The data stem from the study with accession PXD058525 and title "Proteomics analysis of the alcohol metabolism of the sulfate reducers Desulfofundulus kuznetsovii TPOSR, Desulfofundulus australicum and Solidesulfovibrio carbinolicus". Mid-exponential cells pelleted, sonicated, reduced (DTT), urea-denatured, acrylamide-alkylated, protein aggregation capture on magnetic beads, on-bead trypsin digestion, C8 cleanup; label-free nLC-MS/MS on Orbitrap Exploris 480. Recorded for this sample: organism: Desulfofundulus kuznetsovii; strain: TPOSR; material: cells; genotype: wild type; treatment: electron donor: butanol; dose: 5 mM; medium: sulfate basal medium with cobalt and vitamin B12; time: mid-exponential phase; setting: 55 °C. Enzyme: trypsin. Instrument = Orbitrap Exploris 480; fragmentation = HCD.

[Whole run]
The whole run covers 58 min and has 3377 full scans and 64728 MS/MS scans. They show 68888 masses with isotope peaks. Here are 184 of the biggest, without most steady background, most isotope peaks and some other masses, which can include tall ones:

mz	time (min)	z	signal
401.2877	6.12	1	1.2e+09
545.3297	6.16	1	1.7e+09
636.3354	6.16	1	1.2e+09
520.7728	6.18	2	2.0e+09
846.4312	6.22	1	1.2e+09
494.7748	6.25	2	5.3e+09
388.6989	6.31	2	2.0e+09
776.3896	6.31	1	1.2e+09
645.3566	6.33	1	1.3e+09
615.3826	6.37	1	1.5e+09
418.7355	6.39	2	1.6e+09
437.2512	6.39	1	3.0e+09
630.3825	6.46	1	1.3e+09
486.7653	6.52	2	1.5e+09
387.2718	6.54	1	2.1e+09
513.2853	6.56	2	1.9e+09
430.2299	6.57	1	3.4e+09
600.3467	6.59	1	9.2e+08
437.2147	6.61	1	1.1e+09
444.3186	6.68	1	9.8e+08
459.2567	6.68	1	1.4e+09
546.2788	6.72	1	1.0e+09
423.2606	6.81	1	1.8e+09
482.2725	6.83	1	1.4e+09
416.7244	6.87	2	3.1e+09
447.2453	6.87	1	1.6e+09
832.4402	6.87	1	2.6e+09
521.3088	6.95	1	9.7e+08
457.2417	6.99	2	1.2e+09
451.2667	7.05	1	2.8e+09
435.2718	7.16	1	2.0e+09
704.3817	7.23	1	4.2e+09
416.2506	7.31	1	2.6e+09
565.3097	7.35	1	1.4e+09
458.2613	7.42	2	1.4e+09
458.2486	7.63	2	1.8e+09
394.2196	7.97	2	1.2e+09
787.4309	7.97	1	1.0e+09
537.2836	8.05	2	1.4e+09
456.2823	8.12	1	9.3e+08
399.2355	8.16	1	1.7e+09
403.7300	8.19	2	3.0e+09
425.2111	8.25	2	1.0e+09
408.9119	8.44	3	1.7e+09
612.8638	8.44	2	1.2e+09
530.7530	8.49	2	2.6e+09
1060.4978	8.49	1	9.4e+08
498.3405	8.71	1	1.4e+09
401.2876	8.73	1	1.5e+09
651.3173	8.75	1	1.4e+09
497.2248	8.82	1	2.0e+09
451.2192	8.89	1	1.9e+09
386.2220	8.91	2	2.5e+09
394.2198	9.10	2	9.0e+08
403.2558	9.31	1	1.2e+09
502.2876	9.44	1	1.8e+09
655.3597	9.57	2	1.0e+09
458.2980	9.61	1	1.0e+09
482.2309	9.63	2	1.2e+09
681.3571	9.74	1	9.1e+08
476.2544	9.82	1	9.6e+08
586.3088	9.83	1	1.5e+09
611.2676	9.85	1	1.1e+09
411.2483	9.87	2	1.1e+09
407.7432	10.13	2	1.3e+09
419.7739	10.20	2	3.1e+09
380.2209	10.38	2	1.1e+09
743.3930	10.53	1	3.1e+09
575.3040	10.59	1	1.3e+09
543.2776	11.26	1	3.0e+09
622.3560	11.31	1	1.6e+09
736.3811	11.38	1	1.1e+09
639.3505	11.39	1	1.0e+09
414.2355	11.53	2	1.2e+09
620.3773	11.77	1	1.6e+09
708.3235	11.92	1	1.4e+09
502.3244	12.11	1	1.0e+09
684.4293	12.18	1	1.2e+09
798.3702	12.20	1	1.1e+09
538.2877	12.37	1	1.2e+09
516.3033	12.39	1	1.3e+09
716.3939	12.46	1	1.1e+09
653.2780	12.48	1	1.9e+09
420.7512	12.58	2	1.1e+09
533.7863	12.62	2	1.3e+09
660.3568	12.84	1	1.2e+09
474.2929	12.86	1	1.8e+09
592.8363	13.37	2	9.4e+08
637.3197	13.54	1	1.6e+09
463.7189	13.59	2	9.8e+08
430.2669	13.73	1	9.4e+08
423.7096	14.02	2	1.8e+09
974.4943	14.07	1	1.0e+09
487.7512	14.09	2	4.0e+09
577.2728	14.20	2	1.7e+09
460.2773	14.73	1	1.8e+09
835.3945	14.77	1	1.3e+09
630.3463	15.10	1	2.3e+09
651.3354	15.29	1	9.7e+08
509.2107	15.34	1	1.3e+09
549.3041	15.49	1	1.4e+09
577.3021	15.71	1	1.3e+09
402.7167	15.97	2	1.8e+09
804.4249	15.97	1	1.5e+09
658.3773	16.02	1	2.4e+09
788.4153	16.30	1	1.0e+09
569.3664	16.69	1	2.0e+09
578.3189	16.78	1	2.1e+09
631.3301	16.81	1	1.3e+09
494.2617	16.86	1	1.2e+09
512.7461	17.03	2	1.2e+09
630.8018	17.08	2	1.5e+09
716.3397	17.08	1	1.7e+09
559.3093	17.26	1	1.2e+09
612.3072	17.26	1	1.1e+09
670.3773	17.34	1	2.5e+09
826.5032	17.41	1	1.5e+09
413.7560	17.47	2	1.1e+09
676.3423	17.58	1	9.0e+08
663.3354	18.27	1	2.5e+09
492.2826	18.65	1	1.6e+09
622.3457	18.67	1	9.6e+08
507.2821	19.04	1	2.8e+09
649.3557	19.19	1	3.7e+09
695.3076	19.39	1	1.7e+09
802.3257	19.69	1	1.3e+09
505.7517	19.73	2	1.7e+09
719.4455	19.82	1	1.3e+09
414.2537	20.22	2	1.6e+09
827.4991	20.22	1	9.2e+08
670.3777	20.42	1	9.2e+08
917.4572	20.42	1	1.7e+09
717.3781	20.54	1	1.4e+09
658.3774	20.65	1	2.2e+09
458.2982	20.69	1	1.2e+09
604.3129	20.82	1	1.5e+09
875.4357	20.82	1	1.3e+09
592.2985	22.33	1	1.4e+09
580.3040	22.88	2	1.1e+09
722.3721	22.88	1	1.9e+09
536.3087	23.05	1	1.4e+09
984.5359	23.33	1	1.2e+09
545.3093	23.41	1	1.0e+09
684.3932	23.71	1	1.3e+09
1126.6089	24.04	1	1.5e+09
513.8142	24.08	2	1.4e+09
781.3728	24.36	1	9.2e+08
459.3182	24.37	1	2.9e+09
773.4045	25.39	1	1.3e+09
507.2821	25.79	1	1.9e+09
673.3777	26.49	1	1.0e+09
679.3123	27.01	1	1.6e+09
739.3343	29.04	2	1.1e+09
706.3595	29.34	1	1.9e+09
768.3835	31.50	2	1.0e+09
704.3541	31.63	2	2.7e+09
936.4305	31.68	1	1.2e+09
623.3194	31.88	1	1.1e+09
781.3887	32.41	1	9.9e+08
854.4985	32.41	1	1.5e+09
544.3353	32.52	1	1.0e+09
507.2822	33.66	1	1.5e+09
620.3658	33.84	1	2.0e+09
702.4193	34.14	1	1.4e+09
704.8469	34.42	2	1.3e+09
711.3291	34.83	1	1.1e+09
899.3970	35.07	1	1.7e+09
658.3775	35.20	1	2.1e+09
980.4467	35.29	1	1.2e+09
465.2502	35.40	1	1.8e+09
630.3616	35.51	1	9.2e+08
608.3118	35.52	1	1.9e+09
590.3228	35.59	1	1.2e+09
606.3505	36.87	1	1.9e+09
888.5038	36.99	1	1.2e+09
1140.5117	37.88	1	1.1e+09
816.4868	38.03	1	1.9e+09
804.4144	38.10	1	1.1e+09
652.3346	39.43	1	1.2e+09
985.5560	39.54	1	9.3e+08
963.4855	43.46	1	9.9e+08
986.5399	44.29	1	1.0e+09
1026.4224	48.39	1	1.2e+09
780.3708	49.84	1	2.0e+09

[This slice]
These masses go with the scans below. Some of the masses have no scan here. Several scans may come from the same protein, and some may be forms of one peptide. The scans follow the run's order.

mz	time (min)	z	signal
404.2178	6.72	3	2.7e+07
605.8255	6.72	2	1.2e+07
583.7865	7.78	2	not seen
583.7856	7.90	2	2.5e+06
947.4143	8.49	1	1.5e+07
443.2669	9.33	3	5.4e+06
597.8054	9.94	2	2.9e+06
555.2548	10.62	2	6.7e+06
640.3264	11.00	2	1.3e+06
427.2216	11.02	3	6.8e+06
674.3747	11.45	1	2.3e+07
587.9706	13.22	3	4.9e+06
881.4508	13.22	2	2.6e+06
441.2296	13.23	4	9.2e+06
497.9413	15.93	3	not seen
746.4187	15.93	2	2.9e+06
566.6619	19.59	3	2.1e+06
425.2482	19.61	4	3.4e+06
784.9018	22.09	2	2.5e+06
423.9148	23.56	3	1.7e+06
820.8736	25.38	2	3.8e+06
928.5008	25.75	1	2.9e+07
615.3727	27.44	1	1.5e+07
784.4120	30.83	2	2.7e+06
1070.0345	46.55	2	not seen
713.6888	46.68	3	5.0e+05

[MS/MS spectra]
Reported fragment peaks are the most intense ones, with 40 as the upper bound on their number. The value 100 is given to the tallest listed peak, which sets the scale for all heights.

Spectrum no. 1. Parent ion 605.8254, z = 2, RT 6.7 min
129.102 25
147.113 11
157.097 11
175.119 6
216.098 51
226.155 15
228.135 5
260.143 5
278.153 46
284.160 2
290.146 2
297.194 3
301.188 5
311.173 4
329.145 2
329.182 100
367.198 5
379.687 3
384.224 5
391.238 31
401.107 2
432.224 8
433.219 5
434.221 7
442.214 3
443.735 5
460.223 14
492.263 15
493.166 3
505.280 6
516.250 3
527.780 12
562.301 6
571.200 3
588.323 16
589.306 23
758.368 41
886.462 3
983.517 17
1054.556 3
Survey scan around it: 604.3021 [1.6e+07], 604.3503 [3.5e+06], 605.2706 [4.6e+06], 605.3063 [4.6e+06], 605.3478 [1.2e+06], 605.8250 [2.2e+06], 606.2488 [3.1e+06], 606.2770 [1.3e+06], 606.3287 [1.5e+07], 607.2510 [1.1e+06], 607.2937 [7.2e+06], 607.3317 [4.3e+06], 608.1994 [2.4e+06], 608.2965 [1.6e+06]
Assignments: 175.119 is y(1), 758.368 is y(6), 379.687 is y(6)++, 886.462 is y(7), 443.735 is y(7)++, 983.517 is y(8), 492.263 is y(8)++, 1054.556 is y(9), 527.780 is y(9)++, 157.097 is b(2), 228.135 is b(3), 129.102 is a(2), 297.194 is int. APK
Assignment: GVAPKPEEVER
ID confidence: 99%
Could also be: n/a
Protein: Transketolase (SAMN02745218_00072, A0A1M4SBM5, Desulfofundulus australicus)

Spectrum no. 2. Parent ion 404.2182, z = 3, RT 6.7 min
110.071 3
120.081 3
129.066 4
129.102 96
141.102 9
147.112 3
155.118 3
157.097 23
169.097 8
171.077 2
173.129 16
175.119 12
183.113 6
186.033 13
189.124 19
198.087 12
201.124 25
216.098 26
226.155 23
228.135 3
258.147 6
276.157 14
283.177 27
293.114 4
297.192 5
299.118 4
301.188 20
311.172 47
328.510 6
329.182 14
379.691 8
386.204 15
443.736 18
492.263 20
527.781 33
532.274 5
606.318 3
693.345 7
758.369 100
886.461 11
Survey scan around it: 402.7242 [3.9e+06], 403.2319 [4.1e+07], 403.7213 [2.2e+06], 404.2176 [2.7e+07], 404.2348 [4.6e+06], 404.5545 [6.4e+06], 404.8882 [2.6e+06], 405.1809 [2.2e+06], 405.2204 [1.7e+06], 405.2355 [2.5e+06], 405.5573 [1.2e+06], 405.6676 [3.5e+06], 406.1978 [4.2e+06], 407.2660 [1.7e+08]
The same neutral mass as scan 1, in a different charge state and at about the same time. The peaks in common include scan 1's b(3), y(1), y(6), y(6)++, y(7), y(7)++, y(8)++ and y(9)++.
Assignments: 175.119 is y(1), 532.274 is y(4), 758.369 is y(6), 379.691 is y(6)++, 886.461 is y(7), 443.736 is y(7)++, 492.263 is y(8)++, 328.510 is y(8)+++, 527.781 is y(9)++, 157.097 is b(2), 228.135 is b(3), 386.204 is y(3)-NH3, 129.102 is a(2), 141.102 is int. AP-CO, 169.097 is int. AP, 226.155 is int. PK, 297.192 is int. APK
Assignment: GVAPKPEEVER
ID confidence: 99%
Could also be: n/a
Protein: Transketolase (SAMN02745218_00072, A0A1M4SBM5, Desulfofundulus australicus)

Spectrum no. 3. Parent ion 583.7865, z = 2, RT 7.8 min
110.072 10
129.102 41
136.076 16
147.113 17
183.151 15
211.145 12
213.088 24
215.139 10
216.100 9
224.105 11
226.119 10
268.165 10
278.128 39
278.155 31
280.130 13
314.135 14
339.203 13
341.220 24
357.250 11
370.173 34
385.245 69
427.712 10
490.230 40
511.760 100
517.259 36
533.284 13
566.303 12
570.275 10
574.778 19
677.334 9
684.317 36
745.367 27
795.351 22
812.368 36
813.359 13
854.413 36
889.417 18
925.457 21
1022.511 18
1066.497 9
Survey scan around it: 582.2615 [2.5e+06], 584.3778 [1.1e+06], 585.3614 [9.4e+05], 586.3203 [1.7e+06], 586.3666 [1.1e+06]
Assignments: 147.113 is y(1), 278.155 is y(2), 490.230 is y(4), 684.317 is y(6), 812.368 is y(7), 925.457 is y(8), 1022.511 is y(9), 511.760 is y(9)++, 677.334 is b(7), 889.417 is b(9), 129.102 is y(1)-H2O, 795.351 is y(7)-NH3, 224.105 is b(3)-H2O, 574.778 is prec-H2O++, 183.151 is int. PL-CO, 211.145 is int. PL, 213.088 is int. PD, 339.203 is int. PLQ, 533.284 is int. PLQGH, 110.072 is immonium H
Assignment: GSPLQGHPDMK
ID confidence: 99%
Could also be: n/a
Protein: Transketolase (SAMN02745218_00072, A0A1M4SBM5, Desulfofundulus australicus)

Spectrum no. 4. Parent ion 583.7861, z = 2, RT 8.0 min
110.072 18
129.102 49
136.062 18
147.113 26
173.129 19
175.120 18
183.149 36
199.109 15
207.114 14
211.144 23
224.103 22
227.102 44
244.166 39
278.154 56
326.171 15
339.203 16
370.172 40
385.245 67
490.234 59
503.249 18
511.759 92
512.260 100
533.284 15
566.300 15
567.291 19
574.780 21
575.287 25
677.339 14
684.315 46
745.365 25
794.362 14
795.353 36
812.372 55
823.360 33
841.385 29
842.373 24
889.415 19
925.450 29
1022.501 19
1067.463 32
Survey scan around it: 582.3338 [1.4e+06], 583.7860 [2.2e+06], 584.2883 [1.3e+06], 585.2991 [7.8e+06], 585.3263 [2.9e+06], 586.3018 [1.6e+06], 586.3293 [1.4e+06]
Same precursor as scan 3 and at about the same time. The peaks in common include that scan's y(1), y(2), y(4), y(6), y(7), y(8), y(9) and y(9)++.
Assignments: 147.113 is y(1), 278.154 is y(2), 490.234 is y(4), 684.315 is y(6), 812.372 is y(7), 925.450 is y(8), 1022.501 is y(9), 511.759 is y(9)++, 677.339 is b(7), 889.415 is b(9), 129.102 is y(1)-H2O, 794.362 is y(7)-H2O, 795.353 is y(7)-NH3, 503.249 is y(9)-NH3++, 224.103 is b(3)-H2O, 574.780 is prec-H2O++, 183.149 is int. PL-CO, 211.144 is int. PL, 339.203 is int. PLQ, 533.284 is int. PLQGH, 110.072 is immonium H, 512.260 is y(9)++ iso1, 575.287 is prec-H2O++ iso1
Assignment: GSPLQGHPDMK
ID confidence: 99%
Could also be: n/a
Protein: Transketolase (SAMN02745218_00072, A0A1M4SBM5, Desulfofundulus australicus)

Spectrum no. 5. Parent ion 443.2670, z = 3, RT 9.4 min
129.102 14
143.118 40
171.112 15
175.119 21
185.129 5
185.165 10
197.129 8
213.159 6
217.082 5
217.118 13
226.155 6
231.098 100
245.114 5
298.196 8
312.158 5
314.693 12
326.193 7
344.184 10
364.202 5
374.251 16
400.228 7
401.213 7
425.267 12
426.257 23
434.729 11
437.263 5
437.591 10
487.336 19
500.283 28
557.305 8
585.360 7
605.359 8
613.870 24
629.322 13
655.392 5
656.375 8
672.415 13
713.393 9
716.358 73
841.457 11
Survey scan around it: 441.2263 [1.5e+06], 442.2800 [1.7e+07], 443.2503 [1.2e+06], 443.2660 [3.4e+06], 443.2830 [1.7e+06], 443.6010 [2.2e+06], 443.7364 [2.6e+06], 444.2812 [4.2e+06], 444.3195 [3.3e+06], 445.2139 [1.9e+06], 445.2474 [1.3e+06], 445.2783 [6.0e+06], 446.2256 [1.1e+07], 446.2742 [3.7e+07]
Assignments: 175.119 is y(1), 374.251 is y(3), 487.336 is y(4), 672.415 is y(6), 585.360 is y(10)++, 613.870 is y(11)++, 557.305 is b(5), 656.375 is b(6), 713.393 is b(7), 841.457 is b(8), 655.392 is y(6)-NH3, 605.359 is y(11)-NH3++, 437.263 is prec-H2O+++, 437.591 is prec-NH3+++
Assignment: TGERLVGQLAKR
ID confidence: 99%
Could also be: n/a
Protein: Chaperone protein DnaK (dnaK, A0A1M6AB49, Desulfofundulus thermosubterraneus)

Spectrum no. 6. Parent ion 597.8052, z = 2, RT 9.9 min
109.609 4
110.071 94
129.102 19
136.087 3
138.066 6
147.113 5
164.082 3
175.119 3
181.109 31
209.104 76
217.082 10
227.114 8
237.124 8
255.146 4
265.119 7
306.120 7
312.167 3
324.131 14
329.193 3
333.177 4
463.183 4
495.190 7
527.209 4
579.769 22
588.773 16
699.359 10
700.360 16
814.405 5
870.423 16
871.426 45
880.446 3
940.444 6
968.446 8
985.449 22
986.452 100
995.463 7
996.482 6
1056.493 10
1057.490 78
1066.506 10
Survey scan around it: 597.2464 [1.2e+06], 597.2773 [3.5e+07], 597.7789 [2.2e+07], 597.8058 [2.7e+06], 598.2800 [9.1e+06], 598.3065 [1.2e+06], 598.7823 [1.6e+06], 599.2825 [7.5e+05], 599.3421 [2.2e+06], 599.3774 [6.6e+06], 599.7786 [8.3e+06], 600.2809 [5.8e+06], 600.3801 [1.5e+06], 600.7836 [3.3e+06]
Assignments: 147.113 is y(1), 333.177 is y(3), 880.446 is y(8), 995.463 is y(9), 1066.506 is y(10), 129.102 is y(1)-H2O
Assignment: KADAEAYLGEK
ID confidence: 85%
Could also be: something unlisted (15%)
Protein: Chaperone protein DnaK (dnaK, A0A1M6AB49, Desulfofundulus thermosubterraneus)

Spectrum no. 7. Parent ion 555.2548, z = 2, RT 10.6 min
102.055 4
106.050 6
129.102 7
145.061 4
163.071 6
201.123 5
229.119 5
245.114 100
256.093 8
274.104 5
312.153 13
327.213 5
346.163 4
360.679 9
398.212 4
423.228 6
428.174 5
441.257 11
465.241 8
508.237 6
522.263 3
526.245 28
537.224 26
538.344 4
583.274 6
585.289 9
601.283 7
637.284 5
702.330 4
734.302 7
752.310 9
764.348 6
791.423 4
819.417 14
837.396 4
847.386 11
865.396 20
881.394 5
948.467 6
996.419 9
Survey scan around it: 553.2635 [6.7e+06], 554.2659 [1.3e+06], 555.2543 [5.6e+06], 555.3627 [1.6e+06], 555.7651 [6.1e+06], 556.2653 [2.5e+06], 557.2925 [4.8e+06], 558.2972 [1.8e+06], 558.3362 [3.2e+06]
Assignments: 245.114 is y(2), 346.163 is y(3), 881.394 is y(7), 996.419 is y(8), 229.119 is b(2), 601.283 is b(5), 764.348 is b(6), 865.396 is b(7), 583.274 is b(5)-H2O, 847.386 is b(7)-H2O, 201.123 is a(2), 837.396 is a(7), 102.055 is immonium E
Assignment: IDDKEYTPE
ID confidence: 99%
Could also be: n/a
Protein: Chaperone protein DnaK (dnaK, A0A1M6AB49, Desulfofundulus thermosubterraneus)

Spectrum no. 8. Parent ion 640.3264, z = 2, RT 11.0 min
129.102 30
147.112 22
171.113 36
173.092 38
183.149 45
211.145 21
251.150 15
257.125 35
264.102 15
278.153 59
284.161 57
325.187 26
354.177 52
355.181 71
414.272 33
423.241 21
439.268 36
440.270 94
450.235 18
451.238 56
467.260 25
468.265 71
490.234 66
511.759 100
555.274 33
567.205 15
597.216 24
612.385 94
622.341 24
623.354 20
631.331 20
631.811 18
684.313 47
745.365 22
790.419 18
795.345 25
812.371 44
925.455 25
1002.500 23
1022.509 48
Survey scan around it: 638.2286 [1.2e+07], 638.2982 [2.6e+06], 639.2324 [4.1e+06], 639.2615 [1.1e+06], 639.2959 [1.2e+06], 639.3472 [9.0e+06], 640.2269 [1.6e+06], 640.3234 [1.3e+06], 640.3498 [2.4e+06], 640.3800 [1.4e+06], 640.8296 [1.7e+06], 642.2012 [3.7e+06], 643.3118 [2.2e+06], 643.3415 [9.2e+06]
Relative to scan 3, this peptide measures about 113.08 Da heavier. Shared peaks include scan 3's y(1), y(2), y(4), y(6), y(7), y(8), y(9) and y(9)++. Moved by the same mass: scan 3's b(7) to 790.419 (b(8) here), b(9) to 1002.500 (b(10) here).
Assignments: 147.112 is y(1), 278.153 is y(2), 490.234 is y(4), 684.313 is y(6), 812.371 is y(7), 925.455 is y(8), 1022.509 is y(9), 511.759 is y(9)++, 555.274 is y(10)++, 171.113 is b(2), 790.419 is b(8), 1002.500 is b(10), 129.102 is y(1)-H2O, 795.345 is y(7)-NH3, 631.811 is prec-NH3++
Assignment: LGSPLQGHPDMK
ID confidence: 99%
Could also be: n/a
Protein: Transketolase (SAMN02745218_00072, A0A1M4SBM5, Desulfofundulus australicus)

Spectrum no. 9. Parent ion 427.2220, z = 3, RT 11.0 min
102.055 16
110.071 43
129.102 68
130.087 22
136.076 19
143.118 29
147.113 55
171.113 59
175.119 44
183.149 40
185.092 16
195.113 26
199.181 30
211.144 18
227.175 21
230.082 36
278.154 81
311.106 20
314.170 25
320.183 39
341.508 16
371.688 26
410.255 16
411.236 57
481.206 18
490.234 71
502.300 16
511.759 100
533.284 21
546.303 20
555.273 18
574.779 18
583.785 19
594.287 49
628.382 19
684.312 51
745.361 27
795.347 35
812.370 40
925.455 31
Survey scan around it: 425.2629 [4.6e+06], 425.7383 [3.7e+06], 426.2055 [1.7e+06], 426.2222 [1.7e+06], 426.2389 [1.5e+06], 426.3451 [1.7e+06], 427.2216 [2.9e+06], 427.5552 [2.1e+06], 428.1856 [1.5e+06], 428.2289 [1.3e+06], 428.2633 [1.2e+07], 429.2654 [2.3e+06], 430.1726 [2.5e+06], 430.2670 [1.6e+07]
The same neutral mass as scan 8, at another charge and at about the same time. Recurring here: scan 8's y(1), y(2), y(4), y(6), y(7), y(8), y(9)++ and y(10)++.
Assignments: 147.113 is y(1), 278.154 is y(2), 490.234 is y(4), 684.312 is y(6), 812.370 is y(7), 925.455 is y(8), 511.759 is y(9)++, 341.508 is y(9)+++, 555.273 is y(10)++, 583.785 is y(11)++, 171.113 is b(2), 129.102 is y(1)-H2O, 130.087 is y(1)-NH3, 795.347 is y(7)-NH3, 574.779 is y(11)-H2O++, 143.118 is a(2), 183.149 is int. PL-CO, 185.092 is int. SP, 211.144 is int. PL, 533.284 is int. PLQGH, 110.071 is immonium H
Assignment: LGSPLQGHPDMK
ID confidence: 99%
Could also be: n/a
Protein: Transketolase (SAMN02745218_00072, A0A1M4SBM5, Desulfofundulus australicus)

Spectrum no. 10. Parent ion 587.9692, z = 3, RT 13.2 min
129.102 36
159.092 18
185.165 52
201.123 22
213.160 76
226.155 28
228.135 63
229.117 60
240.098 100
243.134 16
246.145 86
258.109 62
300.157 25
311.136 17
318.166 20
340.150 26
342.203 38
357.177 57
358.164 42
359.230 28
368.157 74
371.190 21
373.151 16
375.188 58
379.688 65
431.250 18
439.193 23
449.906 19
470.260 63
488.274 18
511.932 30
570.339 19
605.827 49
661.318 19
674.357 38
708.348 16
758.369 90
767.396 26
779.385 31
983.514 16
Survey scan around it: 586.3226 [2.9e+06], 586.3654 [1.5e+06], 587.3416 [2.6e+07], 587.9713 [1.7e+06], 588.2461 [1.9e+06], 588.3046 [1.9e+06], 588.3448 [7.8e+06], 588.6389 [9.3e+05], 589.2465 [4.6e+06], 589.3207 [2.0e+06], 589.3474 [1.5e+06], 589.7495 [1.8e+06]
Against scan 1, this peptide measures about 551.25 Da heavier. Shared peaks include scan 1's y(6), y(6)++ and y(8). Shifted by that mass: scan 1's b(2) to 708.348 (b(6) here), b(3) to 779.385 (b(7) here).
Assignments: 661.318 is y(5), 758.369 is y(6), 379.688 is y(6)++, 983.514 is y(8), 605.827 is y(11)++, 674.357 is y(12)++, 449.906 is y(12)+++, 767.396 is y(13)++, 511.932 is y(13)+++, 229.117 is b(2), 708.348 is b(6), 779.385 is b(7), 201.123 is a(2), 228.135 is int. GVA, 340.150 is int. EEV-H2O, 358.164 is int. EEV, 159.092 is immonium W
Assignment: VEWHGVAPKPEEVER
ID confidence: 99%
Could also be: n/a
Protein: Transketolase (SAMN02745218_00072, A0A1M4SBM5, Desulfofundulus australicus)

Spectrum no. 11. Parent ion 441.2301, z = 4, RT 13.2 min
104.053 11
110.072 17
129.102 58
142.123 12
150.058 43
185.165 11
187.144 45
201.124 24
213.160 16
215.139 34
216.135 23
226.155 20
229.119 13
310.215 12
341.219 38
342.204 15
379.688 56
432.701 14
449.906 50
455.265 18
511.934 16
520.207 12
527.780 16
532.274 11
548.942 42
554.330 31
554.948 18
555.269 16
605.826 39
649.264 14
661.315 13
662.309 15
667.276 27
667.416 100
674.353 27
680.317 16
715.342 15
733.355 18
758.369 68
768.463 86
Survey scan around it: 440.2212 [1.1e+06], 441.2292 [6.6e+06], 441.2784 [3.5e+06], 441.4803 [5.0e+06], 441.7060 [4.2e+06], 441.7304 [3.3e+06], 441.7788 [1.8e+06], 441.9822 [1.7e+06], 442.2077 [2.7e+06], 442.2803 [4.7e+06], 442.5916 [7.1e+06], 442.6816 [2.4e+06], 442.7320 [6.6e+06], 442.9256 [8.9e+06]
Same neutral mass as scan 10, in a different charge state and at about the same time. The peaks in common include that scan's b(2), y(5), y(6), y(6)++, y(11)++, y(12)++, y(12)+++ and y(13)+++.
Assignments: 532.274 is y(4), 661.315 is y(5), 758.369 is y(6), 379.688 is y(6)++, 527.780 is y(9)++, 605.826 is y(11)++, 674.353 is y(12)++, 449.906 is y(12)+++, 511.934 is y(13)+++, 554.948 is y(14)+++, 229.119 is b(2), 201.124 is a(2), 110.072 is immonium H
Assignment: VEWHGVAPKPEEVER
ID confidence: 99%
Could also be: n/a
Protein: Transketolase (SAMN02745218_00072, A0A1M4SBM5, Desulfofundulus australicus)

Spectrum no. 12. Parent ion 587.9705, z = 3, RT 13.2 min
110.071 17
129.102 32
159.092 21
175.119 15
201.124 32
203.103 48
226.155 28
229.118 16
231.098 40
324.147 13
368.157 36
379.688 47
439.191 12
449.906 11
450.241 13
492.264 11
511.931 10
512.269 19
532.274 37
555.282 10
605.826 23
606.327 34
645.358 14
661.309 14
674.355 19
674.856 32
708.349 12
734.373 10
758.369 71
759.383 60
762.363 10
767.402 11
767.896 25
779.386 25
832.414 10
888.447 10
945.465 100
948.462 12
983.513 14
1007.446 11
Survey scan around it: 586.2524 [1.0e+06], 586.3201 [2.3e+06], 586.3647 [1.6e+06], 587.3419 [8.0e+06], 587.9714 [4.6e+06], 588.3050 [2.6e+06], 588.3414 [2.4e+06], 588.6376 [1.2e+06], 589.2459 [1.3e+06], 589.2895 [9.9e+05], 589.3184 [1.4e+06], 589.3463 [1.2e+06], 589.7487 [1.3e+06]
The same neutral mass as scan 11, in a different charge state and at about the same time. Shared peaks include scan 11's b(2), y(4), y(6), y(6)++, y(11)++, y(12)++, y(12)+++ and y(13)+++.
Assignments: 175.119 is y(1), 532.274 is y(4), 758.369 is y(6), 379.688 is y(6)++, 983.513 is y(8), 492.264 is y(8)++, 605.826 is y(11)++, 674.355 is y(12)++, 449.906 is y(12)+++, 767.402 is y(13)++, 511.931 is y(13)+++, 229.118 is b(2), 708.349 is b(6), 779.386 is b(7), 201.124 is a(2), 110.071 is immonium H, 159.092 is immonium W, 450.241 is y(12)+++ iso1, 606.327 is y(11)++ iso1
Assignment: VEWHGVAPKPEEVER
ID confidence: 99%
Could also be: n/a
Protein: Transketolase (SAMN02745218_00072, A0A1M4SBM5, Desulfofundulus australicus)

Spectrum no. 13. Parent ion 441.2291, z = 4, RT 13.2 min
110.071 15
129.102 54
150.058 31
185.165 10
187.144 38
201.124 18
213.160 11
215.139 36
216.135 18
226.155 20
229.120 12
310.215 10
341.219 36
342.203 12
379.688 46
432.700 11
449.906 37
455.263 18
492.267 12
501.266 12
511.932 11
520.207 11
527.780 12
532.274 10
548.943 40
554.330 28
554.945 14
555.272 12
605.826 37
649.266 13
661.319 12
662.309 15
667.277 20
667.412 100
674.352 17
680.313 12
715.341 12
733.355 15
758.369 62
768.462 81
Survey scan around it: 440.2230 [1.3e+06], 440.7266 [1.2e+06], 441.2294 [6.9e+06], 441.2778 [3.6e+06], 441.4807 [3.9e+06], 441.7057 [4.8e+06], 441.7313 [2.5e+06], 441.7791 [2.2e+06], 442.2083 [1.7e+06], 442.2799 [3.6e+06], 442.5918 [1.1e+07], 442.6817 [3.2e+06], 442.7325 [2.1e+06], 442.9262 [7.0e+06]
Same neutral mass as scan 10, at another charge and at about the same time. Recurring here: scan 10's b(2), y(5), y(6), y(6)++, y(11)++, y(12)++, y(12)+++ and y(13)+++.
Assignments: 532.274 is y(4), 661.319 is y(5), 758.369 is y(6), 379.688 is y(6)++, 492.267 is y(8)++, 527.780 is y(9)++, 605.826 is y(11)++, 674.352 is y(12)++, 449.906 is y(12)+++, 511.932 is y(13)+++, 554.945 is y(14)+++, 229.120 is b(2), 201.124 is a(2), 110.071 is immonium H
Assignment: VEWHGVAPKPEEVER
ID confidence: 99%
Could also be: n/a
Protein: Transketolase (SAMN02745218_00072, A0A1M4SBM5, Desulfofundulus australicus)

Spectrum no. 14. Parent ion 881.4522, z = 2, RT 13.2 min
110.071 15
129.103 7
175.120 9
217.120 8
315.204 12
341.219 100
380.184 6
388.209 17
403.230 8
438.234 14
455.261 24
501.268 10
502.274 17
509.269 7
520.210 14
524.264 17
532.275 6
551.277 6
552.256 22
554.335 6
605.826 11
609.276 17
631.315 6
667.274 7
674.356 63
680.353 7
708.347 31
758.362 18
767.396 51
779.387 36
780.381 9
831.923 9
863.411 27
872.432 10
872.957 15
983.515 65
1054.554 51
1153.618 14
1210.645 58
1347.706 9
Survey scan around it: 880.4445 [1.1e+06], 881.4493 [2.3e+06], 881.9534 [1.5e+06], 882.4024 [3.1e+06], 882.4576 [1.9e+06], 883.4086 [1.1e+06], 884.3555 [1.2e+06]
Same neutral mass as scan 12, at another charge and at about the same time. Shared peaks include scan 12's b(7), y(1), y(4), y(6), y(8), y(11)++, y(12)++ and y(13)++.
Assignments: 175.120 is y(1), 403.230 is y(3), 532.275 is y(4), 758.362 is y(6), 983.515 is y(8), 1054.554 is y(9), 1153.618 is y(10), 1210.645 is y(11), 605.826 is y(11)++, 1347.706 is y(12), 674.356 is y(12)++, 767.396 is y(13)++, 831.923 is y(14)++, 552.256 is b(4), 609.276 is b(5), 708.347 is b(6), 779.387 is b(7), 524.264 is a(4), 680.353 is a(6), 110.071 is immonium H
Assignment: VEWHGVAPKPEEVER
ID confidence: 99%
Could also be: n/a
Protein: Transketolase (SAMN02745218_00072, A0A1M4SBM5, Desulfofundulus australicus)

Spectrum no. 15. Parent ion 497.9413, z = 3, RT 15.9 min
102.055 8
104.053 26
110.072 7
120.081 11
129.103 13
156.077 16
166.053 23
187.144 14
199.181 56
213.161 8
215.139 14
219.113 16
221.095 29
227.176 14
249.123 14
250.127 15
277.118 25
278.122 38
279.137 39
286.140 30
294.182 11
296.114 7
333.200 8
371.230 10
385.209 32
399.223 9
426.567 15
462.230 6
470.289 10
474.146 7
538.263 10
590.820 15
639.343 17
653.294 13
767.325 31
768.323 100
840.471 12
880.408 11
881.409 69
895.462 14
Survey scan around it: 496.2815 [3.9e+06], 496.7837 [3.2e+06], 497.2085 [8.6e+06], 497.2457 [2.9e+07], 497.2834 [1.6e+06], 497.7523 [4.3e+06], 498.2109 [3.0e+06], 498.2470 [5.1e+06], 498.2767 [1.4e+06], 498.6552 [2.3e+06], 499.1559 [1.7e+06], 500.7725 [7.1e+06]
Assignments: 462.230 is y(4), 895.462 is y(8), 590.820 is y(11)++, 639.343 is y(12)++, 426.567 is y(12)+++, 215.139 is b(2), 399.223 is b(4), 294.182 is b(3)-H2O, 187.144 is a(2), 371.230 is a(4), 102.055 is immonium E, 120.081 is immonium F
Assignment: ITPSVVGFTKTGER
ID confidence: 90%
Could also be: n/a
Protein: Chaperone protein DnaK (dnaK, A0A1M6AB49, Desulfofundulus thermosubterraneus)

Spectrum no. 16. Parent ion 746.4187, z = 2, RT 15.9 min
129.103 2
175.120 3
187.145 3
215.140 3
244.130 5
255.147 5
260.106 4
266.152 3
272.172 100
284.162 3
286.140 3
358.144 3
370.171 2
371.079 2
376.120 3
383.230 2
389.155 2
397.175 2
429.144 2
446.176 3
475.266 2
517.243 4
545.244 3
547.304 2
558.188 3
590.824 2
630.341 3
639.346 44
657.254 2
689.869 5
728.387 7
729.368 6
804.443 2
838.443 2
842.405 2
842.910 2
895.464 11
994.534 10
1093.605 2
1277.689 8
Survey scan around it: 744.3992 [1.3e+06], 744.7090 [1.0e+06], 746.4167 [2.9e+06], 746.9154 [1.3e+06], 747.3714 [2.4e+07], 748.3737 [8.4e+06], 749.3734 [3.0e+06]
Same neutral mass as scan 15, at another charge and at about the same time. The peaks in common include that scan's b(2), y(8), y(11)++ and y(12)++.
Assignments: 175.120 is y(1), 838.443 is y(7), 895.464 is y(8), 994.534 is y(9), 1093.605 is y(10), 547.304 is y(10)++, 590.824 is y(11)++, 1277.689 is y(12), 639.346 is y(12)++, 689.869 is y(13)++, 215.140 is b(2), 630.341 is y(12)-H2O++, 187.145 is a(2), 266.152 is int. PSV-H2O, 284.162 is int. PSV, 286.140 is int. TPS, 383.230 is int. PSVV
Assignment: ITPSVVGFTKTGER
ID confidence: 90%
Could also be: n/a
Protein: Chaperone protein DnaK (dnaK, A0A1M6AB49, Desulfofundulus thermosubterraneus)

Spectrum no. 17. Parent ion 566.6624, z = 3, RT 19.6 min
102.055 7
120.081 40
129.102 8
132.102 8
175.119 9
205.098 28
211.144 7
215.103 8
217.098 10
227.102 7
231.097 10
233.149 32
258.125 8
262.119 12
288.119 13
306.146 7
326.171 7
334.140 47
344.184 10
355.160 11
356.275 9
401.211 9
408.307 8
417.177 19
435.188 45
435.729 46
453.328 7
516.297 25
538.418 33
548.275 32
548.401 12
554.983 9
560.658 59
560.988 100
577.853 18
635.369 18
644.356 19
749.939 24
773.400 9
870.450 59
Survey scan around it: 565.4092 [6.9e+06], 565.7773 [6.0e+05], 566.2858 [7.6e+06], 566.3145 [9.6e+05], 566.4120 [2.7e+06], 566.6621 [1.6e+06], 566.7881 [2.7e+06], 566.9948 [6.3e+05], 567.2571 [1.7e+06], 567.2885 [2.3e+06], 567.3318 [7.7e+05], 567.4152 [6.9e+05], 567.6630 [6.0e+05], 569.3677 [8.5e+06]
Assignments: 175.119 is y(1), 577.853 is y(11)++, 635.369 is y(12)++, 749.939 is y(14)++, 560.658 is prec-H2O+++, 560.988 is prec-NH3+++, 102.055 is immonium E
Assignment: QATKDAGRIAGLEVLR
ID confidence: 90%
Could also be: n/a
Protein: Chaperone protein DnaK (dnaK, A0A1M6AB49, Desulfofundulus thermosubterraneus)

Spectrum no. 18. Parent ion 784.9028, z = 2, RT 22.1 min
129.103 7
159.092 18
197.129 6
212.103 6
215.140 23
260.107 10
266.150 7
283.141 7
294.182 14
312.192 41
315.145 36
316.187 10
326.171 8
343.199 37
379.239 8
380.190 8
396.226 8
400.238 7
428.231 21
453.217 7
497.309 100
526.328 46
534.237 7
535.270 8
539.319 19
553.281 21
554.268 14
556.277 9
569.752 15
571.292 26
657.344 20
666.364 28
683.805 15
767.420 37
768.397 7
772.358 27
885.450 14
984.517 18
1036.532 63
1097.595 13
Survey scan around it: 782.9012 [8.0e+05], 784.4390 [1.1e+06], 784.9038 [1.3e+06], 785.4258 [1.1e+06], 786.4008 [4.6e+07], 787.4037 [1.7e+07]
Assignments: 772.358 is y(7), 885.450 is y(8), 984.517 is y(9), 1097.595 is y(10)
Assignment: EGGEVIVIPNAEGER
ID confidence: 70%
Could also be: something unlisted (30%)
Protein: Chaperone protein DnaK (dnaK, A0A1M6AB49, Desulfofundulus thermosubterraneus), if the peptide is right

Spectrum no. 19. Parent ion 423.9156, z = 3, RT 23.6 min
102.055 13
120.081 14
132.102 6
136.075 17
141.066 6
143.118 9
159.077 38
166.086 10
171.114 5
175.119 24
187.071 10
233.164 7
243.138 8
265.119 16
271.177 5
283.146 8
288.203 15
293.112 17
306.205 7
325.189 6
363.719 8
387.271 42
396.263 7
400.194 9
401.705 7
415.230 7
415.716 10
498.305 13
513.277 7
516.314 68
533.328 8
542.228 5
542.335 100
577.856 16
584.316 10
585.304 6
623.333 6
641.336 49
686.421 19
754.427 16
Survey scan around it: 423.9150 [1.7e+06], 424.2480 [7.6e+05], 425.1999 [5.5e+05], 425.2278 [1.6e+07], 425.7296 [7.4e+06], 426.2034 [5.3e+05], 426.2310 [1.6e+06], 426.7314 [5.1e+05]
Assignments: 175.119 is y(1), 288.203 is y(2), 387.271 is y(3), 516.314 is y(4), 686.421 is y(6), 542.335 is y(10)++, 577.856 is y(11)++, 187.071 is b(2), 400.194 is b(4), 513.277 is b(5), 584.316 is b(6), 641.336 is b(7), 754.427 is b(8), 271.177 is y(2)-NH3, 498.305 is y(4)-H2O, 533.328 is y(10)-H2O++, 623.333 is b(7)-H2O, 159.077 is a(2), 143.118 is int. GL-CO, 171.114 is int. GL, 102.055 is immonium E
Assignment: DAGRIAGLEVLR
ID confidence: 99%
Could also be: n/a
Protein: Chaperone protein DnaK (dnaK, A0A1M6AB49, Desulfofundulus thermosubterraneus)

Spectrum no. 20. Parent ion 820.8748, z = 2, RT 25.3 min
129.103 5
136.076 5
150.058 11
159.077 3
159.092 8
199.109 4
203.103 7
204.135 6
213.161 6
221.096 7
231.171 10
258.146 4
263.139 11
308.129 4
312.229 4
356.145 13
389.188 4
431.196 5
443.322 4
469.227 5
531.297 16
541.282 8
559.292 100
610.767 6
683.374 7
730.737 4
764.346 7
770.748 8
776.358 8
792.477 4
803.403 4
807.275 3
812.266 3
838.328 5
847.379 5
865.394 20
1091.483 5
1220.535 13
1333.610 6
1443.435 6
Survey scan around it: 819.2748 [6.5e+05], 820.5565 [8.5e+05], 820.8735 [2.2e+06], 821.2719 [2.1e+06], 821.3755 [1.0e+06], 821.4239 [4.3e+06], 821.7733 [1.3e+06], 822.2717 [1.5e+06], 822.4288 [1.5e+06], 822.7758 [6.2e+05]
Against scan 7, the neutral mass is about 531.24 Da heavier. Recurring here: scan 7's b(6) and b(7). Moved by the same mass: scan 7's y(2) to 776.358 (y(7) here).
Assignments: 150.058 is y(1), 221.096 is y(2), 308.129 is y(3), 776.358 is y(7), 764.346 is b(6), 865.394 is b(7), 1091.483 is b(9), 1220.535 is b(10), 610.767 is b(10)++, 1333.610 is b(11), 847.379 is b(7)-H2O, 356.145 is int. PEE, 469.227 is int. PEEI, 136.076 is immonium Y
Assignment: IDDKEYTPEEISAM
ID confidence: 99%
Could also be: n/a
Protein: Chaperone protein DnaK (dnaK, A0A1M6AB49, Desulfofundulus thermosubterraneus)

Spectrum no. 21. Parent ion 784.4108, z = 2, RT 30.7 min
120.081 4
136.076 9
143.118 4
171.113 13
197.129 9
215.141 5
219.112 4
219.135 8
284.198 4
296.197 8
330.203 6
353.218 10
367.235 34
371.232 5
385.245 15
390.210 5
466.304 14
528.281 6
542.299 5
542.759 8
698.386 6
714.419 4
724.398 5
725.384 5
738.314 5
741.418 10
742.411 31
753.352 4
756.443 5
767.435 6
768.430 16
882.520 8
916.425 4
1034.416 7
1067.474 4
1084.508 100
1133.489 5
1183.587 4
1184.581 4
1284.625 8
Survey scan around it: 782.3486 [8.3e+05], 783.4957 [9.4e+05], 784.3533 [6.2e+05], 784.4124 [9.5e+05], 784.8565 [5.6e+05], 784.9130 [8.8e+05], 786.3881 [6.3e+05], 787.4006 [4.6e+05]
Assignments: 390.210 is y(3), 753.352 is y(6), 916.425 is y(7), 1084.508 is y(9), 542.759 is y(9)++, 1183.587 is y(10), 1284.625 is y(11), 171.113 is b(2), 284.198 is b(3), 385.245 is b(4), 1067.474 is y(9)-NH3, 367.235 is b(4)-H2O, 466.304 is b(5)-H2O, 143.118 is a(2), 197.129 is int. VP, 215.141 is int. IT, 120.081 is immonium F, 136.076 is immonium Y, 1184.581 is y(10) iso1
Assignment: AVITVPAYFTDSQR
ID confidence: 99%
Could also be: n/a
Protein: Chaperone protein DnaK (dnaK, A0A1M6AB49, Desulfofundulus thermosubterraneus)

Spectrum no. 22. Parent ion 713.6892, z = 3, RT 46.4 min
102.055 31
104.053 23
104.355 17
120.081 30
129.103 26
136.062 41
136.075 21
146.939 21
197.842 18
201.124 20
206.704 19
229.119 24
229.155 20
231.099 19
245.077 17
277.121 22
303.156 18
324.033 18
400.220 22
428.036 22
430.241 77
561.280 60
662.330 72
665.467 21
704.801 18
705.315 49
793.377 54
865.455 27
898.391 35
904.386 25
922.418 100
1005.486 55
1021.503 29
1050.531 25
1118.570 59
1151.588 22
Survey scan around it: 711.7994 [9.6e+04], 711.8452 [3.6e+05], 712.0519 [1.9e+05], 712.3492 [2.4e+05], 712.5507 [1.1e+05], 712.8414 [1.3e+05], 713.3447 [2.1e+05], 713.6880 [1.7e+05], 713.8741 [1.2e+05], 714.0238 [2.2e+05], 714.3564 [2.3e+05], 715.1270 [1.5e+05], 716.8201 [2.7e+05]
Assignments: 430.241 is y(4), 561.280 is y(5), 662.330 is y(6), 793.377 is y(7), 922.418 is y(8), 1005.486 is b(9), 1118.570 is b(10), 904.386 is y(8)-H2O, 201.124 is int. DL-CO, 229.119 is int. DL, 277.121 is int. FE, 102.055 is immonium E, 104.053 is immonium M, 120.081 is immonium F
Assignment: AKFEELTADLVEMTMGPTR
ID confidence: 90%
Could also be: n/a
Protein: Chaperone protein DnaK (dnaK, A0A1M6AB49, Desulfofundulus thermosubterraneus)

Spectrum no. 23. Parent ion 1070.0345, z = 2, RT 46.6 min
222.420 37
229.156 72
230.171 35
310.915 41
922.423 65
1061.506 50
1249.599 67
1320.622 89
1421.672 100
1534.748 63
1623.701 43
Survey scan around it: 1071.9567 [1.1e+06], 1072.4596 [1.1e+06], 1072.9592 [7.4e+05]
Assignments: 922.423 is y(8), 1249.599 is y(11), 1320.622 is y(12), 1421.672 is y(13), 1534.748 is y(14), 1061.506 is prec-NH3++
Assignment: AKFEELTADLVEMTMGPTR
ID confidence: 90%
Could also be: n/a
Protein: Chaperone protein DnaK (dnaK, A0A1M6AB49, Desulfofundulus thermosubterraneus)

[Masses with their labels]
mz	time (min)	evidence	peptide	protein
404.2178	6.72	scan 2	GVAPKPEEVER	Transketolase (A0A1M4SBM5)
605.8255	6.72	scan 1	GVAPKPEEVER	Transketolase (A0A1M4SBM5)
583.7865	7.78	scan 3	GSPLQGHPDMK	Transketolase (A0A1M4SBM5)
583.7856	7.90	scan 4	GSPLQGHPDMK	Transketolase (A0A1M4SBM5)
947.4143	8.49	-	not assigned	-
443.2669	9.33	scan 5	TGERLVGQLAKR	dnaK
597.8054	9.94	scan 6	KADAEAYLGEK	dnaK
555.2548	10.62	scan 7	IDDKEYTPE	dnaK
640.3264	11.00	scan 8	LGSPLQGHPDMK	Transketolase (A0A1M4SBM5)
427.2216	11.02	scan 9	LGSPLQGHPDMK	Transketolase (A0A1M4SBM5)
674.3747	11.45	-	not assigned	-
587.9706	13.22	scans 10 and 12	VEWHGVAPKPEEVER	Transketolase (A0A1M4SBM5)
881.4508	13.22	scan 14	VEWHGVAPKPEEVER	Transketolase (A0A1M4SBM5)
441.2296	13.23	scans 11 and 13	VEWHGVAPKPEEVER	Transketolase (A0A1M4SBM5)
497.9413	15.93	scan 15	ITPSVVGFTKTGER	dnaK
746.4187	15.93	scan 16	ITPSVVGFTKTGER	dnaK
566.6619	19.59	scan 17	QATKDAGRIAGLEVLR	dnaK
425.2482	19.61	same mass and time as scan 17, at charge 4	QATKDAGRIAGLEVLR	dnaK
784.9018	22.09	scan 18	EGGEVIVIPNAEGER (uncertain)	dnaK, if the peptide is right
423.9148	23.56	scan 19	DAGRIAGLEVLR	dnaK
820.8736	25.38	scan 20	IDDKEYTPEEISAM	dnaK
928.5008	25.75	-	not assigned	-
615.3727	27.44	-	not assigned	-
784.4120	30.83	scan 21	AVITVPAYFTDSQR	dnaK
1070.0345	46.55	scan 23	AKFEELTADLVEMTMGPTR	dnaK
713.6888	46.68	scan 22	AKFEELTADLVEMTMGPTR	dnaK

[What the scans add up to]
- Scans 1, 2, 3, 4, 8, 9, 10, 11, 12, 13 and 14: 4 peptides of Transketolase (SAMN02745218_00072, A0A1M4SBM5, Desulfofundulus australicus). These scans cover residues 97-108 and 252-266 of its 272 residues.
- Scans 5, 6, 7, 15, 16, 17, 19, 20, 21, 22 and 23: 9 peptides of Chaperone protein DnaK (dnaK, A0A1M6AB49, Desulfofundulus thermosubterraneus). These scans cover residues 35-56, 81-94, 100-110, 114-143 and 274-292 of its 608 residues. Scan 18 may belong here too.